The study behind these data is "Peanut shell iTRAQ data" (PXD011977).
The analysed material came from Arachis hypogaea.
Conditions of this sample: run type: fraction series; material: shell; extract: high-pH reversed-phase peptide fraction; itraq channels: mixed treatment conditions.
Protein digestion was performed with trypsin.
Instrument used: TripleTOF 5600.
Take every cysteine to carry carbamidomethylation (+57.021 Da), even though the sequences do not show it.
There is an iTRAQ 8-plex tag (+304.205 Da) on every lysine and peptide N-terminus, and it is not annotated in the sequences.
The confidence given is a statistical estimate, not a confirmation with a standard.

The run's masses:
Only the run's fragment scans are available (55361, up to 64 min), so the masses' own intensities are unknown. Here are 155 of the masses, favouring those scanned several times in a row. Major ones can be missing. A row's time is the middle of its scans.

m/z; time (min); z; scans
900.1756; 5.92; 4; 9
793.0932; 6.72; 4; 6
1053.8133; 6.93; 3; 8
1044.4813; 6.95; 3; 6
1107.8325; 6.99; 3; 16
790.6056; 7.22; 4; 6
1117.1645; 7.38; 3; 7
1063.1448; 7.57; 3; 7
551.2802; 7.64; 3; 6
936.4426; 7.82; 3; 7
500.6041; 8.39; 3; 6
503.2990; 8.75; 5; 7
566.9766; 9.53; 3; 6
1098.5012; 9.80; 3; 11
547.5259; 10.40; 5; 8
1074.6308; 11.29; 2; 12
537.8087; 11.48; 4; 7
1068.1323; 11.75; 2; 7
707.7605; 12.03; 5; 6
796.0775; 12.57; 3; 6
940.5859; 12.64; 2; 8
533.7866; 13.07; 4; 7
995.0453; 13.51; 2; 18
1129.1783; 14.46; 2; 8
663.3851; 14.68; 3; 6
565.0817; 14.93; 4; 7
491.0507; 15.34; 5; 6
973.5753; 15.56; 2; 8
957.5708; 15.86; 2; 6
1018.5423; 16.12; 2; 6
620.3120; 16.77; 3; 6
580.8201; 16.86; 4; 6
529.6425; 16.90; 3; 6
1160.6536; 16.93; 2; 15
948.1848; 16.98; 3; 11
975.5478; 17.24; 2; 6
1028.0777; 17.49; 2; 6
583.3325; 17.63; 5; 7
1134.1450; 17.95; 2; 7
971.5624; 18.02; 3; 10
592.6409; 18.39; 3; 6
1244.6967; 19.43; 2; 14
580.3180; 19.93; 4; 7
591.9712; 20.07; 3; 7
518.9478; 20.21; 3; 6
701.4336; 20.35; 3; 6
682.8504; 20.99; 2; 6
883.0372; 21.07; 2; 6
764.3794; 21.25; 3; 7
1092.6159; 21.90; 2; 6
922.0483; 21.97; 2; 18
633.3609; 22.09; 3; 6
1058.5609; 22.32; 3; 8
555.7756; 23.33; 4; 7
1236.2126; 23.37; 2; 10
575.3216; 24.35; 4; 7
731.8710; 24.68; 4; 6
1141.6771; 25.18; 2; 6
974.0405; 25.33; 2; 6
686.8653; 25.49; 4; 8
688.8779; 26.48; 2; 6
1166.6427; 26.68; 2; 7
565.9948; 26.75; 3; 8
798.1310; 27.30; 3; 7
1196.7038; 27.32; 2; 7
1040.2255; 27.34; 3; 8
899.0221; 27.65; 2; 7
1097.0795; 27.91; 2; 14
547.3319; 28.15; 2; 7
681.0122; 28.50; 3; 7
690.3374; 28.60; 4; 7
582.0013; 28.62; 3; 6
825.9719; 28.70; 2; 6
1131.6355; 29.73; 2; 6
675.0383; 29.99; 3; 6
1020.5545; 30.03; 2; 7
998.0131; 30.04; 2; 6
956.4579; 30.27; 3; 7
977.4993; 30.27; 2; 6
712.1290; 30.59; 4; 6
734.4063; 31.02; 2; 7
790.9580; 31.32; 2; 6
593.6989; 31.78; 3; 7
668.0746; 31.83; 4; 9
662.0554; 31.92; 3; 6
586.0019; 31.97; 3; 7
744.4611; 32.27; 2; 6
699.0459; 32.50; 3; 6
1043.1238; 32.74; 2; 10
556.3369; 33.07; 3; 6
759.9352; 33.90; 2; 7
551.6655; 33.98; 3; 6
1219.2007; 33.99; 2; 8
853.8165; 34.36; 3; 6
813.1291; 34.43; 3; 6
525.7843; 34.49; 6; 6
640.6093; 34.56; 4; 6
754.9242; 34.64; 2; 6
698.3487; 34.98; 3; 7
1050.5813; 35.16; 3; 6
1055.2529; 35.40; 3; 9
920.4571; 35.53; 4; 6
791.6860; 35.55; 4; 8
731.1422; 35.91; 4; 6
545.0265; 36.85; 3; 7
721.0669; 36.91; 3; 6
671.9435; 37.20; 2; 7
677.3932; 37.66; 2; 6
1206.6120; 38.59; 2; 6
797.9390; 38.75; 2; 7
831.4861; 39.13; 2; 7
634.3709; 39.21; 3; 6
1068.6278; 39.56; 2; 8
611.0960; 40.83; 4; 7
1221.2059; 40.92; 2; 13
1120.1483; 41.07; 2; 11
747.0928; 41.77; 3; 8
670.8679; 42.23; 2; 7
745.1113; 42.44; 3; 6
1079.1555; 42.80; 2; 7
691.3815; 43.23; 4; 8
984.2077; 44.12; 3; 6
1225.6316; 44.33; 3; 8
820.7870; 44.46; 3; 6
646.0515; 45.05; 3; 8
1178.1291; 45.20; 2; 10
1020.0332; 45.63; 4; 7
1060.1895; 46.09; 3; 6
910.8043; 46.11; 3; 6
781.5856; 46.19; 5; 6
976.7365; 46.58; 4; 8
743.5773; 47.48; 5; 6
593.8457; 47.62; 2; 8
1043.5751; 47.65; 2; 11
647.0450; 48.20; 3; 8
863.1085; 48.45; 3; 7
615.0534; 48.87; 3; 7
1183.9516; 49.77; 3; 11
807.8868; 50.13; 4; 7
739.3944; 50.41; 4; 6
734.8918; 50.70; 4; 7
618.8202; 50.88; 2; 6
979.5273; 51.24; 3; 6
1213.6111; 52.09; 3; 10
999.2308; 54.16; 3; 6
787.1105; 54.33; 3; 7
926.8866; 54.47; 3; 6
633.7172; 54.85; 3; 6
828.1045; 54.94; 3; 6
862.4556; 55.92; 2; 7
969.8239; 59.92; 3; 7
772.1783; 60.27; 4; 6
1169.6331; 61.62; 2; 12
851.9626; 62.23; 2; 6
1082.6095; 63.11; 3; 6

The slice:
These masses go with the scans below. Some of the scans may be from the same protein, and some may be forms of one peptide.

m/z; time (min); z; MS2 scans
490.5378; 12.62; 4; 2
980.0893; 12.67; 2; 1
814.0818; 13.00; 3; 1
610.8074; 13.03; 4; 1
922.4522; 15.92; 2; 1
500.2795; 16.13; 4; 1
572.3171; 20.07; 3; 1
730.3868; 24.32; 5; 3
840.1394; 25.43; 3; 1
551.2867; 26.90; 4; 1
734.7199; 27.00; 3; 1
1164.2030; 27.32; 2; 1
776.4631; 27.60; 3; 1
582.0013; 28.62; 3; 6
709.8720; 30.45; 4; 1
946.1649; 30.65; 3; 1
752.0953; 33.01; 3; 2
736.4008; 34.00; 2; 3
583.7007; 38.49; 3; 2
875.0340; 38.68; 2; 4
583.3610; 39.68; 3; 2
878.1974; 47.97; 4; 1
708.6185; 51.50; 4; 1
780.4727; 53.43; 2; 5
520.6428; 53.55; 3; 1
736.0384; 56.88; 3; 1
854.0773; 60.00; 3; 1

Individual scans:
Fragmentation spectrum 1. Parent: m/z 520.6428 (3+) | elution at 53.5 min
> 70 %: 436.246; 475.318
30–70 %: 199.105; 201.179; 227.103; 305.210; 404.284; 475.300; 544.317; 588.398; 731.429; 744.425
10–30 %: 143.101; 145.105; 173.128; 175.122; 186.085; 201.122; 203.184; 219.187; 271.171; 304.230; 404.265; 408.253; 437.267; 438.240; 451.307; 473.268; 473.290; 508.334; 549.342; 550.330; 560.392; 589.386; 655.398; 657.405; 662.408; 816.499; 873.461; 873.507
Fragment ions: 175.122 y1 +R | 473.290 y4 +GQI | 544.317 y5 +A | 657.405 y6 +L | 744.425 y7 +S | 404.284 b1 +V | 475.318 b2 +A | 588.398 b3 +L | 816.499 b5 +VE | 271.171 y2-17 | 305.210 cleaved tag
Top candidate: VALVESLAGQIR - 99%
Protein: dynamin GTPase (Ahy_B01g056286, A0A445AYL0)

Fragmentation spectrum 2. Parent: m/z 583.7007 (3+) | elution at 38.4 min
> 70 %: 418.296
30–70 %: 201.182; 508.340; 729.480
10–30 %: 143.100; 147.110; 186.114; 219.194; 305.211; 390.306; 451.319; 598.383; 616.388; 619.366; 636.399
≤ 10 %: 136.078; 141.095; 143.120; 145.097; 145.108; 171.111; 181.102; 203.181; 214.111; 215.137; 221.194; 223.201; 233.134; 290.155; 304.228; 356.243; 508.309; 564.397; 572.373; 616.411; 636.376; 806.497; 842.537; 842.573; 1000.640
Fragment ions: 451.319 y1 +K | 508.340 y2 +G | 636.399 y3 +Q | 806.497 y5 +GL | 418.296 b1 +L | 616.388 b3 +PT | 729.480 b4 +L | 842.573 b5 +L | 1000.640 b7 +TG | 619.366 y3-17 | 598.383 b3-18 | 390.306 a1 | 215.137 int(TL) | 305.211 cleaved tag
Top candidate: LPTLLTGLQGK - 99%
Protein: dynamin GTPase (Ahy_B01g056286, A0A445AYL0)

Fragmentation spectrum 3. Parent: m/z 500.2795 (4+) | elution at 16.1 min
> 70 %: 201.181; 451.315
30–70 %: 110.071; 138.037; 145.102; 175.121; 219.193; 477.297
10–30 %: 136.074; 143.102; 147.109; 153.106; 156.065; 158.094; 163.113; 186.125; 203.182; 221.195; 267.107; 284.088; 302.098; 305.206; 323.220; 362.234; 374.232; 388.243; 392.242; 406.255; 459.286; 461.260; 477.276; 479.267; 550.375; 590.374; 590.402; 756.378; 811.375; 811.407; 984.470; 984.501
Fragment ions: 451.315 y1 +K | 392.242 b1 +S | 479.267 b2 +S | 756.378 b4 +YN | 461.260 b2-18 | 110.071 imm(H) | 136.074 imm(Y)
Top candidate: SSYNVEHTLLVK - 75%
Protein: DUF1350 domain-containing protein (Ahy_A06g030629, A0A445CX02), if the peptide is right

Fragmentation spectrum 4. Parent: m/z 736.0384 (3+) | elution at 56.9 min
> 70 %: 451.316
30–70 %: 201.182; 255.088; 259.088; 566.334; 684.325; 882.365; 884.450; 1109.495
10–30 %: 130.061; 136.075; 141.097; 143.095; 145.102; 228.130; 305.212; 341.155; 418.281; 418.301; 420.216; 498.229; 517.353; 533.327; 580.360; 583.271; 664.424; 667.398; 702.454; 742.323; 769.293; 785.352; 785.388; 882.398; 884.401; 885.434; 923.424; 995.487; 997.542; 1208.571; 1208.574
Fragment ions: no ion series assigned
Top candidate: unassigned

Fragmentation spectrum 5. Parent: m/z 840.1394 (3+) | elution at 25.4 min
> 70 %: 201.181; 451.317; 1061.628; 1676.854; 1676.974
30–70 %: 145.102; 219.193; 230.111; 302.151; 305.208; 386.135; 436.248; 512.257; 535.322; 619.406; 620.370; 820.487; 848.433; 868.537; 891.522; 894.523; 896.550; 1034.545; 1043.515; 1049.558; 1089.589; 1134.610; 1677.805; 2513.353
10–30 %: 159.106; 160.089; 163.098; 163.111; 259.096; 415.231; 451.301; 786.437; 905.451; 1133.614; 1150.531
Fragment ions: 451.317 y1 +K | 619.406 y3 +PA | 1049.558 b7
Top candidate: QLMGESVIGPQEVVQPAK - 60%
Protein: PX domain-containing protein (Ahy_A07g032525, A0A445C702), if the peptide is right

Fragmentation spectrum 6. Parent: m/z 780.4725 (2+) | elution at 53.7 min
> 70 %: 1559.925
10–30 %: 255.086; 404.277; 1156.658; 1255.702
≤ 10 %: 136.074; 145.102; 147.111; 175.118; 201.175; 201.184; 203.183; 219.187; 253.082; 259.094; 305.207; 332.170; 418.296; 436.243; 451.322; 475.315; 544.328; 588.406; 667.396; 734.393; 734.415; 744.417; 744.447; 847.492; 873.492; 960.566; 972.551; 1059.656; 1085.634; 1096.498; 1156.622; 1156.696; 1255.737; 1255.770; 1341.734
Same neutral mass as scan 1, in a different charge state and at about the same time. Shared peaks include scan 1's b1, b2, b3, y1 and y5.
Fragment ions: 175.118 y1 +R | 544.328 y5 | 744.447 y7 +SL | 873.492 y8 +E | 972.551 y9 +V | 1085.634 y10 +L | 1156.658 y11 +A | 404.277 b1 +V | 475.315 b2 +A | 588.406 b3 +L | 1255.737 b10-17
Top candidate: VALVESLAGQIR - 99%
Protein: dynamin GTPase (Ahy_B01g056286, A0A445AYL0)

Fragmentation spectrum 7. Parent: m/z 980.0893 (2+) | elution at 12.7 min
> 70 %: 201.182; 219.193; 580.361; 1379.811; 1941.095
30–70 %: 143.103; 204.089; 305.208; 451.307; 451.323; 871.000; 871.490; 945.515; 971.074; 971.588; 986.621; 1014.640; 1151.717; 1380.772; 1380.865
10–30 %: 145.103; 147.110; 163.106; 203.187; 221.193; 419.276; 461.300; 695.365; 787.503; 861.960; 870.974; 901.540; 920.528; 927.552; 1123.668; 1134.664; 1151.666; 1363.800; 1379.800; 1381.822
Fragment ions: 451.323 y1 +K | 580.361 y2 +E | 945.515 y5 +HID | 787.503 b5 | 901.540 b6 +N | 1014.640 b7 +I | 1151.717 b8 +H | 1379.811 b10 +ID | 1134.664 b8-17 | 971.074 precursor-18(2+) | 971.588 precursor-17(2+)
Top candidate: RGGVLNIHIDEK - 99%
Protein: Isomerase (Ahy_A02g006096, A0A445E971)

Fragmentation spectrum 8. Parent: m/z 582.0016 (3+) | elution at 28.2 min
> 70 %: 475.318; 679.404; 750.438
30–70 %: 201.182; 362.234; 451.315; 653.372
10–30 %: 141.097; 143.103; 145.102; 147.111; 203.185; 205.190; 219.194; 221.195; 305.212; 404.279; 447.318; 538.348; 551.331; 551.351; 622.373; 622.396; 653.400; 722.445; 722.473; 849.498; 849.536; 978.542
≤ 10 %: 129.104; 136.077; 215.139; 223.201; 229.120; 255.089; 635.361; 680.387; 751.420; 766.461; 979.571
Fragment ions: 451.315 y1 +K | 538.348 y2 +S | 653.372 y3 +N(+0.98) | 766.461 y4 +L | 635.361 y9(2+) | 362.234 b1 +G | 475.318 b2 +L | 622.396 b3 +F | 679.404 b4 +G | 750.438 b5 +A | 849.498 b6 +V | 978.542 b7 +E | 447.318 a2 | 722.445 a5 | 305.212 cleaved tag
Top candidate: GLFGAVELN(+0.98)SK - 98%
Protein: Ornithine aminotransferase (Ahy_A03g010236, A0A445DM37)

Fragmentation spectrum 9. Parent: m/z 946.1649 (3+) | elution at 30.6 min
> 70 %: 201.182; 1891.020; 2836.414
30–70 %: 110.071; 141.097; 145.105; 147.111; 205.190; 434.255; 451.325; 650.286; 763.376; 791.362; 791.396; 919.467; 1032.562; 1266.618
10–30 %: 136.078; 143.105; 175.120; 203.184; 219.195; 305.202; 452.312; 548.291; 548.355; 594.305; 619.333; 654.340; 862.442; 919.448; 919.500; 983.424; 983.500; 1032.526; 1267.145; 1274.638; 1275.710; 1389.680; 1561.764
Fragment ions: 175.120 y1 +R | 650.286 y6 | 763.376 y7 +I | 862.442 y8 +V | 919.467 y9 +G | 1032.562 y10 +L | 1389.680 y13 +DEI | 434.255 b1 +E | 548.291 b2 +N | 619.333 b3 +A | 791.396 b5 +GD | 1267.145 b19(2+) | 1891.020 y15-18 | 110.071 imm(H)
Top candidate: ENAGDHSKDEILGVIGGMTER - 99%
Protein: Stress-response A/B barrel domain-containing protein (Ahy_A01g001696, A0A445EPH2)

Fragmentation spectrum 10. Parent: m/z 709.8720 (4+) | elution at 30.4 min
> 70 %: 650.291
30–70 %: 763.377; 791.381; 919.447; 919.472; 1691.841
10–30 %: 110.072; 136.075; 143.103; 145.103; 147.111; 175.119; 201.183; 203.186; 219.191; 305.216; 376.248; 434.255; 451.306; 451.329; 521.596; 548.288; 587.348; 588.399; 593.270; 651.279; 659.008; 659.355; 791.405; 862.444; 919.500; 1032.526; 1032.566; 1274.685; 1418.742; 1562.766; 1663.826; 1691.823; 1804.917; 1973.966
The same neutral mass as scan 9, in a different charge state and at about the same time. Shared peaks include scan 9's b2, b5, y1, y6, y7, y8, y9 and y10.
Fragment ions: 175.119 y1 +R | 593.270 y5 | 650.291 y6 +G | 763.377 y7 +I | 862.444 y8 +V | 919.472 y9 +G | 1032.566 y10 +L | 1274.685 y12 +EI | 434.255 b1 +E | 548.288 b2 +N | 791.381 b5 +AGD | 521.596 b9(3+) | 1691.841 b10 +E | 1804.917 b11 +I | 659.008 b13(3+) +LG | 1418.742 precursor(2+) | 110.072 imm(H)
Top candidate: ENAGDHSKDEILGVIGGMTER - 99%
Protein: Stress-response A/B barrel domain-containing protein (Ahy_A01g001696, A0A445EPH2)

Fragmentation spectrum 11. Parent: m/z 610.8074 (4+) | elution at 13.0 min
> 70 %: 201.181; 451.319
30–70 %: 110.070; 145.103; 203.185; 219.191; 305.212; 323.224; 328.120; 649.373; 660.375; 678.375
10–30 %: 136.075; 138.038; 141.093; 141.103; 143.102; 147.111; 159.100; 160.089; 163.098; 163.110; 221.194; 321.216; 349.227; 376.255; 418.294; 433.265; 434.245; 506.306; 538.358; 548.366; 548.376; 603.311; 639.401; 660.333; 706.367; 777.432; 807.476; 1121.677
Fragment ions: 451.319 y1 +K | 538.358 y2 +S | 639.401 y3 +T | 807.476 y5 +PA | 433.265 b1 +Q | 678.375 b4 +ASS | 777.432 b5 +V | 660.375 b4-18 | 305.212 cleaved tag
Top candidate: QASSVLADDDPDDPATSK - 90%
Protein: dynamin GTPase (Ahy_B01g056286, A0A445AYL0)

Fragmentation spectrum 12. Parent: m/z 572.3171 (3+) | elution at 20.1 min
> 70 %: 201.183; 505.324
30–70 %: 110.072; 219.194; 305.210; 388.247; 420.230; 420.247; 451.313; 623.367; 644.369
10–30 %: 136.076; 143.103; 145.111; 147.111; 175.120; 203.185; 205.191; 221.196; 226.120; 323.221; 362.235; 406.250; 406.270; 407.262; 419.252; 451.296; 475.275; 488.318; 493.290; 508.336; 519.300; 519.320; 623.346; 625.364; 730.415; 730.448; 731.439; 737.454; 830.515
Fragment ions: no ion series assigned
Top candidate: no confident match

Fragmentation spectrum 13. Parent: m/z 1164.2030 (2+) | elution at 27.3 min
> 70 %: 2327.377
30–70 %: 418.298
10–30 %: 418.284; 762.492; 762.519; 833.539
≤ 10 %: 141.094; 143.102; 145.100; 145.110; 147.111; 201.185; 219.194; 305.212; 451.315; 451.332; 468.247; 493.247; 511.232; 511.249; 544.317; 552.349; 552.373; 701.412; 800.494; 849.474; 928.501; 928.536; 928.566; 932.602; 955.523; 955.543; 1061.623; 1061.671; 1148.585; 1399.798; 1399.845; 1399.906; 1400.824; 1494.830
Fragment ions: 451.315 y1 +K | 552.373 y2 +T | 762.492 y4 +PI | 833.539 y5 +A | 932.602 y6 +V | 1061.671 y7 +E | 1399.845 y10 +PQL | 955.543 y15(2+) | 418.298 b1 +L | 701.412 b4 +PGE | 800.494 b5 +V | 928.536 b6 +Q | 1494.830 b11 | 2327.377 precursor | 468.247 int(PQLE) | 511.249 int(PGEVQ) | 305.212 cleaved tag
Top candidate: LPGEVQPQLEVAPITK - 99%
Protein: Enhancer of mRNA-decapping protein 4 WD40 repeat region domain-containing protein (Ahy_B01g051986, A0A445ANH3)

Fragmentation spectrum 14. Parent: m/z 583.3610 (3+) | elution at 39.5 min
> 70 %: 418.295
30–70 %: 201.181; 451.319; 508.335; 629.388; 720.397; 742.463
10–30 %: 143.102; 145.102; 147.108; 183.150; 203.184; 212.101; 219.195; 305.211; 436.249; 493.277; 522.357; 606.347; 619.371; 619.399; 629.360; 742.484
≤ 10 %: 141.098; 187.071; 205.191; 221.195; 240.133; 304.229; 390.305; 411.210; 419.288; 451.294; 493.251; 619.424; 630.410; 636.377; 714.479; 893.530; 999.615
Fragment ions: 451.319 y1 +K | 508.335 y2 +G | 893.530 y6 | 418.295 b1 +L | 629.388 b3 +PN | 742.484 b4 +L | 999.615 b7 +LSG | 619.371 y3-17 | 390.305 a1 | 714.479 a4 | 212.101 int(PN) | 305.211 cleaved tag
Top candidate: LPNLLSGLQGK - 99%
Protein: a variant or close relative of dynamin GTPase (Ahy_B01g056286, A0A445AYL0)

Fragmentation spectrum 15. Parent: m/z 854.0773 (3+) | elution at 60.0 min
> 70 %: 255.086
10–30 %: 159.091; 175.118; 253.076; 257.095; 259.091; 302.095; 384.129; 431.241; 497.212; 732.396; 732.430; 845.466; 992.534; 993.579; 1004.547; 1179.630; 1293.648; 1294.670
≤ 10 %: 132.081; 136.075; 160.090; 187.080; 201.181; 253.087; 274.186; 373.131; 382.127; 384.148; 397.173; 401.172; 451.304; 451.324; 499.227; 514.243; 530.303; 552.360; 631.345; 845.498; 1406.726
Fragment ions: no ion series assigned
Top candidate: unassigned

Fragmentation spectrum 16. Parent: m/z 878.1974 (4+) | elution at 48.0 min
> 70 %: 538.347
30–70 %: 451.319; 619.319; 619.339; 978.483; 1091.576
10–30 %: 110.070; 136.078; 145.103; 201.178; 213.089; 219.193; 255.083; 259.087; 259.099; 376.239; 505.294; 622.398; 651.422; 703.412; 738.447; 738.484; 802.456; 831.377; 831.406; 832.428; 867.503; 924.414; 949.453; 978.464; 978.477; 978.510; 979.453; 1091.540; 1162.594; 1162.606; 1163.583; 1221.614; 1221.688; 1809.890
Fragment ions: 451.319 y1 +K | 538.347 y2 +S | 651.422 y3 +L | 867.503 y5 +ES | 505.294 b2 +AE | 619.339 b3 +N | 831.406 b5 +PD | 978.483 b6 +F | 1091.576 b7 +I | 1162.606 b8 +A | 1809.890 b14 | 213.089 int(PD)
Top candidate: AENPDFIAFTGDNIFGSSTPDAAESLSK - 90%
Protein: Calcineurin-like phosphoesterase domain-containing protein (Ahy_A03g014219, A0A445DX81)

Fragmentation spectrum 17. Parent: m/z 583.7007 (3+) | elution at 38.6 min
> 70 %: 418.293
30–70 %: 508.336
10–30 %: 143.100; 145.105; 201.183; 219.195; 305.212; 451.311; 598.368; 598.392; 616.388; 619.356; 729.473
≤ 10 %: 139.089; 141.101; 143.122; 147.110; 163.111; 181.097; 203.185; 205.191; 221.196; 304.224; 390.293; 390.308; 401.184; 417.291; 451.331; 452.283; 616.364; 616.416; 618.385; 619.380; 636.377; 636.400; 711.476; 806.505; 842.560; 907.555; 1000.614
Same precursor as scan 2 and at about the same time. The peaks in common include that scan's b1, b3, b4, b5, y1, y2, y3 and y5.
Fragment ions: 451.311 y1 +K | 508.336 y2 +G | 636.400 y3 +Q | 806.505 y5 +GL | 907.555 y6 +T | 418.293 b1 +L | 616.388 b3 +PT | 729.473 b4 +L | 842.560 b5 +L | 1000.614 b7 +TG | 618.385 y3-18 | 619.380 y3-17 | 598.392 b3-18 | 711.476 b4-18 | 390.308 a1 | 305.212 cleaved tag
Top candidate: LPTLLTGLQGK - 99%
Protein: dynamin GTPase (Ahy_B01g056286, A0A445AYL0)

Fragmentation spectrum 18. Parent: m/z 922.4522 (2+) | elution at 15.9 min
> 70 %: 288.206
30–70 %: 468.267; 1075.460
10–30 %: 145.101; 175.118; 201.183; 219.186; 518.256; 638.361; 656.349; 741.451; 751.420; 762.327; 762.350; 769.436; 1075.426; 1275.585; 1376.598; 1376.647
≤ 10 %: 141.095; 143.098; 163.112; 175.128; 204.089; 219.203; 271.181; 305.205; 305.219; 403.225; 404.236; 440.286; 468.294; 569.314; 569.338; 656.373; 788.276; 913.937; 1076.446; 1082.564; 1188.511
Fragment ions: 175.118 y1 +R | 288.206 y2 +I | 403.225 y3 +D | 518.256 y4 +D | 762.327 y6 +ED | 1075.460 y9 +PTD | 1275.585 y11 +SL | 1376.598 y12 +T | 468.267 b1 +Y | 569.314 b2 +T | 656.349 b3 +S | 769.436 b4 +L | 1082.564 b7 +PTD | 271.181 y2-17 | 751.420 b4-18 | 440.286 a1 | 913.937 precursor-17(2+)
Top candidate: YTSLPTDEDDDIR - 99%
Protein: Uncharacterized protein (Ahy_A06g026292, A0A444YGC9)

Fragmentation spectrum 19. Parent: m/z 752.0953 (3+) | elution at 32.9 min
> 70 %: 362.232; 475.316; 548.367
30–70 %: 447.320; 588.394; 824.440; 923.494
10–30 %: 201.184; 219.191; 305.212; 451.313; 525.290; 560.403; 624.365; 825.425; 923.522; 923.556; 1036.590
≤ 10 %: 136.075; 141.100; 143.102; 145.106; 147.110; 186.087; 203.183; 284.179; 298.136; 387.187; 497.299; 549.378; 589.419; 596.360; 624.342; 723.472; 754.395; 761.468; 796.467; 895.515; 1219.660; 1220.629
Fragment ions: 451.313 y1 +K | 548.367 y2 +P | 761.468 y4 +NV | 362.232 b1 +G | 525.290 b2 +Y | 624.365 b3 +V | 824.440 b5 +EA | 923.522 b6 +V | 1036.590 b7 +L | 1219.660 b9-18 | 1220.629 b9-17 | 497.299 a2 | 596.360 a3 | 895.515 a6 | 186.087 int(AN) | 136.075 imm(Y) | 305.212 cleaved tag
Top candidate: GYVEAVLNSLAANVPK selected as M+1 - 50% or GYVEAVLN(+0.98)SLAANVPK - 25% or GYVEAVLNSLAAN(+0.98)VPK - 10%
Protein: dynamin GTPase (Ahy_B01g056286, A0A445AYL0)

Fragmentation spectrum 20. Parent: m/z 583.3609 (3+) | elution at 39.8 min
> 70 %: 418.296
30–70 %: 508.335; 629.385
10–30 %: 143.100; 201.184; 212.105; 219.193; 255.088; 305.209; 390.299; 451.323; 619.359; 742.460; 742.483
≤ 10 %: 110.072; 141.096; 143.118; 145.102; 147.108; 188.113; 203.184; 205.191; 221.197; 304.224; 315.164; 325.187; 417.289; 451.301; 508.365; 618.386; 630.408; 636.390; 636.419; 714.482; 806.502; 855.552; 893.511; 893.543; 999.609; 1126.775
Same precursor as scan 14 and at about the same time. Recurring here: that scan's b1, b3, b4, b7, y1, y2 and y6.
Fragment ions: 451.323 y1 +K | 508.335 y2 +G | 636.390 y3 +Q | 806.502 y5 +GL | 893.543 y6 +S | 418.296 b1 +L | 629.385 b3 +PN | 742.483 b4 +L | 855.552 b5 +L | 999.609 b7 +SG | 618.386 y3-18 | 390.299 a1 | 714.482 a4 | 325.187 int(PNL) | 305.209 cleaved tag
Top candidate: LPNLLSGLQGK - 99%
Protein: a variant or close relative of dynamin GTPase (Ahy_B01g056286, A0A445AYL0)

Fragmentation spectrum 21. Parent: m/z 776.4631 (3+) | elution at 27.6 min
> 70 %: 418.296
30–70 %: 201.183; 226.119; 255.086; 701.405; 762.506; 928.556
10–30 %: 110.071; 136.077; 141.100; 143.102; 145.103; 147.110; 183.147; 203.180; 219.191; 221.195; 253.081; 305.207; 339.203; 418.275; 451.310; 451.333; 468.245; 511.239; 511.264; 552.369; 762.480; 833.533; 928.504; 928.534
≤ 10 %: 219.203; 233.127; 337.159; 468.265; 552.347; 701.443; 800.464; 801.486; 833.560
The same neutral mass as scan 13, at another charge and at about the same time. The peaks in common include that scan's b1, b4, b6, y1, y2, y4 and y5.
Fragment ions: 451.310 y1 +K | 552.369 y2 +T | 762.506 y4 +PI | 833.533 y5 +A | 418.296 b1 +L | 701.405 b4 +PGE | 800.464 b5 +V | 928.534 b6 +Q | 339.203 int(PQL) | 468.245 int(PQLE)
Top candidate: LPGEVQPQLEVAPITK - 90%
Protein: Enhancer of mRNA-decapping protein 4 WD40 repeat region domain-containing protein (Ahy_B01g051986, A0A445ANH3)

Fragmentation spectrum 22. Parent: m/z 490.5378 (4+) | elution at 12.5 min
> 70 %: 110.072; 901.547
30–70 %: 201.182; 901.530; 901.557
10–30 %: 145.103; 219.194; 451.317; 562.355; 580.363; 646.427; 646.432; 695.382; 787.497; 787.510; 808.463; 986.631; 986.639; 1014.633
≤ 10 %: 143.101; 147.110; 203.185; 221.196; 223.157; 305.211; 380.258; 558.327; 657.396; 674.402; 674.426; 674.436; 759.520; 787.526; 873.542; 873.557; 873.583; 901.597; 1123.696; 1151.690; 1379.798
The same neutral mass as scan 7, in a different charge state and at about the same time. Shared peaks include that scan's b5, b6, b7, b10, y1 and y2.
Fragment ions: 451.317 y1 +K | 580.363 y2 +E | 695.382 y3 +D | 808.463 y4 +I | 674.426 b4 | 787.510 b5 +L | 901.557 b6 +N | 1014.633 b7 +I | 1151.690 b8 +H | 1379.798 b10 +ID | 562.355 y2-18 | 558.327 b3-17 | 657.396 b4-17 | 646.427 a4 | 873.557 a6 | 986.639 a7 | 1123.696 a8 | 110.072 imm(H) | 305.211 cleaved tag
Top candidate: RGGVLNIHIDEK - 99%
Protein: Isomerase (Ahy_A02g006096, A0A445E971)

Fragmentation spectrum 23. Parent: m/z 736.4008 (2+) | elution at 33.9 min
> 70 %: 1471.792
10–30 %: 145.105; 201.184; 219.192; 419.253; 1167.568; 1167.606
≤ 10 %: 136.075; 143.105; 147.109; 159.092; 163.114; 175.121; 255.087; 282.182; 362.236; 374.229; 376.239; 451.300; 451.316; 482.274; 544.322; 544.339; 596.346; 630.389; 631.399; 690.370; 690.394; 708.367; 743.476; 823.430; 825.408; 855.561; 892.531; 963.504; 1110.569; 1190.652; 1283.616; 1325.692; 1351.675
Fragment ions: 175.121 y1 +R | 690.394 y6 | 963.504 y8 +SW | 1110.569 y9 +F | 362.236 b1 +G | 596.346 b3 +FS | 136.075 imm(Y) | 159.092 imm(W)
Top candidate: GFSWPIAAYR - 90%
Protein: Photosystem I reaction center subunit III (Ahy_B04g069805, A0A444ZDN0)

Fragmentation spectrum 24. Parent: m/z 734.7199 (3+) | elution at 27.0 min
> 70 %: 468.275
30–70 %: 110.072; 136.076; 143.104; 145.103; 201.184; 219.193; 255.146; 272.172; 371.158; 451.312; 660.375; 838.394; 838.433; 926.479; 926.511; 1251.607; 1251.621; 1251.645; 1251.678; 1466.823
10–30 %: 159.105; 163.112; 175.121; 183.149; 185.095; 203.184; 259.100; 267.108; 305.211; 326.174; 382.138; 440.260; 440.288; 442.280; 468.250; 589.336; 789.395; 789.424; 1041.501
Fragment ions: 175.121 y1 +R | 272.172 y2 +P | 442.280 y4 +AV | 589.336 y5 +F | 660.375 y6 +A | 789.424 y7 +E | 926.479 y8 +H | 1041.501 y9 +D | 1251.645 y11 +PL | 468.275 b1 +Y | 838.433 b5 | 255.146 y2-17 | 440.288 a1 | 267.108 int(HE) | 371.158 int(PSAD) | 382.138 int(DHE) | 110.072 imm(H) | 136.076 imm(Y) | 305.211 cleaved tag
Top candidate: YPSADIPLDHEAFAVPR - 99%
Protein: Purple acid phosphatase (Ahy_A01g001269, A0A445EMV2)

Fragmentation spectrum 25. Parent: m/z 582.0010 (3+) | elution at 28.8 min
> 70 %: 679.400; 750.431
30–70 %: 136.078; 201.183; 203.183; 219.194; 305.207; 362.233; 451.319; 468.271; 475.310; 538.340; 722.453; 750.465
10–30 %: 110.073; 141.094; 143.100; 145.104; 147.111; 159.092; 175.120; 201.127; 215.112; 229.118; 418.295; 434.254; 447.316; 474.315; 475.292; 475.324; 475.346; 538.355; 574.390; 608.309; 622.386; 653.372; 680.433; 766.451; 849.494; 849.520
The same precursor as scan 8. The peaks in common include that scan's b2, b3, b4, b5, y1, y2, y3 and y4.
Fragment ions: 451.319 y1 +K | 538.355 y2 +S | 653.372 y3 +N(+0.98) | 766.451 y4 +L | 362.233 b1 +G | 475.324 b2 +L | 622.386 b3 +F | 679.400 b4 +G | 750.431 b5 +A | 849.520 b6 +V | 447.316 a2 | 722.453 a5
Top candidate: GLFGAVELN(+0.98)SK - 98%
Protein: Ornithine aminotransferase (Ahy_A03g010236, A0A445DM37)

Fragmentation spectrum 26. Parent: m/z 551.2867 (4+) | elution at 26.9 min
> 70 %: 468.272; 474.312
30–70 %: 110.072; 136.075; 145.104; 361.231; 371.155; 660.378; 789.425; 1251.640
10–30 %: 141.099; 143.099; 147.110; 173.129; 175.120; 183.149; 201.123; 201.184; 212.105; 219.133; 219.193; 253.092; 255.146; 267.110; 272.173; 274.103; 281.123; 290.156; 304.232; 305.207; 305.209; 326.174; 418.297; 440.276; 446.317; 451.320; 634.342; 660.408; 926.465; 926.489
Same neutral mass as scan 24, in a different charge state and at about the same time. Shared peaks include scan 24's b1, y1, y2, y6, y7, y8 and y11.
Fragment ions: 175.120 y1 +R | 272.173 y2 +P | 660.378 y6 | 789.425 y7 +E | 926.489 y8 +H | 1251.640 y11 +PLD | 468.272 b1 +Y | 255.146 y2-17 | 634.342 b3-18 | 440.276 a1 | 274.103 int(SAD) | 371.155 int(PSAD) | 110.072 imm(H) | 136.075 imm(Y)
Top candidate: YPSADIPLDHEAFAVPR - 90%
Protein: Purple acid phosphatase (Ahy_A01g001269, A0A445EMV2)

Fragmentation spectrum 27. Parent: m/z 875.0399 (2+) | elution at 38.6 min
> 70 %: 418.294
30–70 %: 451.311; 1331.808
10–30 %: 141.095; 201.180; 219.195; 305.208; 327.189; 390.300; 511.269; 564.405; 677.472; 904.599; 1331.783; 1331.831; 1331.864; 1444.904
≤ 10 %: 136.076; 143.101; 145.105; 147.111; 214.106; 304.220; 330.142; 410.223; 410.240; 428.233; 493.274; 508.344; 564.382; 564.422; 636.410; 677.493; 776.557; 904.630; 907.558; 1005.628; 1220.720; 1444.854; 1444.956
The same neutral mass as scan 2, in a different charge state and at about the same time. Shared peaks include scan 2's b1, y1, y2 and y3.
Fragment ions: 451.311 y1 +K | 508.344 y2 +G | 636.410 y3 +Q | 907.558 y6 +TGL | 1331.831 y10 | 418.294 b1 +L | 390.300 a1
Top candidate: LPTLLTGLQGK - 99%
Protein: dynamin GTPase (Ahy_B01g056286, A0A445AYL0)

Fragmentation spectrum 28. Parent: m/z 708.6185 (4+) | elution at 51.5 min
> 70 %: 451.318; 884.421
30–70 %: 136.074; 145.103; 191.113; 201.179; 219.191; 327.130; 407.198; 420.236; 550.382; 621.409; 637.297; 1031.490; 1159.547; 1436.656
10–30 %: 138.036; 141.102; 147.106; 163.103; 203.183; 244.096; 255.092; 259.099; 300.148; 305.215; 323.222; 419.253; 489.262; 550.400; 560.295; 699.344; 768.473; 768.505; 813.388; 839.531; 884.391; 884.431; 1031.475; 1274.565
Fragment ions: no ion series assigned
Top candidate: unknown

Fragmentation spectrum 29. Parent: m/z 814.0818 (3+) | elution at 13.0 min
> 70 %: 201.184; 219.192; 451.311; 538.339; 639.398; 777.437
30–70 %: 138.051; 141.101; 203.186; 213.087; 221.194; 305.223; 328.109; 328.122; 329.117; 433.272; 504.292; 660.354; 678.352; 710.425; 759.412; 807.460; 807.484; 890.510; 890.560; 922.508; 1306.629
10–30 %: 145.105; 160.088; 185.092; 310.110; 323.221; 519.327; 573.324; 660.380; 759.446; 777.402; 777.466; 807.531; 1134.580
The same neutral mass as scan 11, at another charge and at about the same time. Shared peaks include scan 11's b1, b5, y1, y3 and y5.
Fragment ions: 451.311 y1 +K | 538.339 y2 +S | 639.398 y3 +T | 710.425 y4 +A | 807.484 y5 +P | 922.508 y6 +D | 1134.580 y8 +PD | 433.272 b1 +Q | 777.437 b5 | 890.510 b6 +L | 1306.629 b10 | 573.324 b3-18 | 660.354 b4-18 | 759.412 b5-18 | 328.109 int(DDP)
Top candidate: QASSVLADDDPDDPATSK - 99%
Protein: dynamin GTPase (Ahy_B01g056286, A0A445AYL0)

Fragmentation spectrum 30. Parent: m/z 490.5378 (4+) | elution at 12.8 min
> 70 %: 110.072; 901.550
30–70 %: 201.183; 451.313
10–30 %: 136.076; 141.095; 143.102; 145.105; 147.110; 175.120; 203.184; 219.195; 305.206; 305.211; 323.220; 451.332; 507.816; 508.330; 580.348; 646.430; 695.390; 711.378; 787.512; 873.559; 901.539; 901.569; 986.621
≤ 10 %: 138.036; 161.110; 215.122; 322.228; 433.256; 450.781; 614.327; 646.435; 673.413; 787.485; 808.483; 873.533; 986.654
The same precursor as scan 22 and at about the same time. Recurring here: scan 22's b5, b6, y1 and y3.
Fragment ions: 451.313 y1 +K | 695.390 y3 +DE | 808.483 y4 +I | 787.512 b5 | 901.550 b6 +N | 507.816 b7(2+) +I | 873.559 a6 | 110.072 imm(H) | 305.211 cleaved tag
Top candidate: RGGVLNIHIDEK - 98%
Protein: Isomerase (Ahy_A02g006096, A0A445E971)

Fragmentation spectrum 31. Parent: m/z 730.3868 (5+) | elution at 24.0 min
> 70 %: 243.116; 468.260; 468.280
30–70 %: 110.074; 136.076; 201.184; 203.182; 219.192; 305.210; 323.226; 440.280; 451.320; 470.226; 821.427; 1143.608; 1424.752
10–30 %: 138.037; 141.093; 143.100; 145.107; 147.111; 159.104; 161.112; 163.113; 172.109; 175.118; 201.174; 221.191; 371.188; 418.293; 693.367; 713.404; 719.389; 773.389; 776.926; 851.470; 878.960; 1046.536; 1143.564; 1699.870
Fragment ions: no ion series assigned
Top candidate: unknown

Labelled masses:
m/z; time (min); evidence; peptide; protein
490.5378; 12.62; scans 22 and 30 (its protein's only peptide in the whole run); RGGVLNIHIDEK; Isomerase (A0A445E971) (rests on one peptide)
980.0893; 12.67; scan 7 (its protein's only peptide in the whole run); RGGVLNIHIDEK; Isomerase (A0A445E971) (rests on one peptide)
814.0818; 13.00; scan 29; QASSVLADDDPDDPATSK; dynamin GTPase (A0A445AYL0)
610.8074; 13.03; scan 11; QASSVLADDDPDDPATSK; dynamin GTPase (A0A445AYL0)
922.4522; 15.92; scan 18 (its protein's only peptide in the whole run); YTSLPTDEDDDIR; Uncharacterized protein (A0A444YGC9) (rests on one peptide)
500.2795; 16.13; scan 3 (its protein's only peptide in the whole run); SSYNVEHTLLVK (uncertain); DUF1350 domain-containing protein (A0A445CX02), if the peptide is right (rests on one peptide)
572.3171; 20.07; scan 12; not assigned; -
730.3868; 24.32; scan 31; not assigned; -
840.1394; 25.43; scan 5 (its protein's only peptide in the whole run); QLMGESVIGPQEVVQPAK (uncertain); PX domain-containing protein (A0A445C702), if the peptide is right (rests on one peptide)
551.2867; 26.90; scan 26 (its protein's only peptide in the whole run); YPSADIPLDHEAFAVPR; Purple acid phosphatase (A0A445EMV2) (rests on one peptide)
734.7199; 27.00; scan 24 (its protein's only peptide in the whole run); YPSADIPLDHEAFAVPR; Purple acid phosphatase (A0A445EMV2) (rests on one peptide)
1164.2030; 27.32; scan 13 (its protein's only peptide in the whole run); LPGEVQPQLEVAPITK; Enhancer of mRNA-decapping protein 4 WD40 repeat region domain-containing protein (A0A445ANH3) (rests on one peptide)
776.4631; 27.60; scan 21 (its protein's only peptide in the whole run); LPGEVQPQLEVAPITK; Enhancer of mRNA-decapping protein 4 WD40 repeat region domain-containing protein (A0A445ANH3) (rests on one peptide)
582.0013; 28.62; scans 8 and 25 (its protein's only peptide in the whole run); GLFGAVELN(+0.98)SK; Ornithine aminotransferase (A0A445DM37) (rests on one peptide)
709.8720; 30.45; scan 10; ENAGDHSKDEILGVIGGMTER; Stress-response A/B barrel domain-containing protein (A0A445EPH2)
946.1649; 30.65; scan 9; ENAGDHSKDEILGVIGGMTER; Stress-response A/B barrel domain-containing protein (A0A445EPH2)
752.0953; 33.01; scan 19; GYVEAVLNSLAANVPK selected as M+1 (modification uncertain); dynamin GTPase (A0A445AYL0)
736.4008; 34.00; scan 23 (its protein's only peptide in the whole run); GFSWPIAAYR; Photosystem I reaction center subunit III (A0A444ZDN0) (rests on one peptide)
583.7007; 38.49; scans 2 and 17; LPTLLTGLQGK; dynamin GTPase (A0A445AYL0)
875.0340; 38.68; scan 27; LPTLLTGLQGK; dynamin GTPase (A0A445AYL0)
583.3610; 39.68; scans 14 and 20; LPNLLSGLQGK; a variant or close relative of dynamin GTPase (A0A445AYL0)
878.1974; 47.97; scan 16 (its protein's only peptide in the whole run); AENPDFIAFTGDNIFGSSTPDAAESLSK; Calcineurin-like phosphoesterase domain-containing protein (A0A445DX81) (rests on one peptide)
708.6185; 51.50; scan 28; not assigned; -
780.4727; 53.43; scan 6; VALVESLAGQIR; dynamin GTPase (A0A445AYL0)
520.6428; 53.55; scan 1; VALVESLAGQIR; dynamin GTPase (A0A445AYL0)
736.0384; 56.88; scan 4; not assigned; -
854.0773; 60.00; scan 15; not assigned; -

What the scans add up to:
- Scans 1, 2, 6, 11, 14, 17, 19, 20, 27 and 29: 5 peptides of dynamin GTPase (Ahy_B01g056286, A0A445AYL0) or of its close relatives.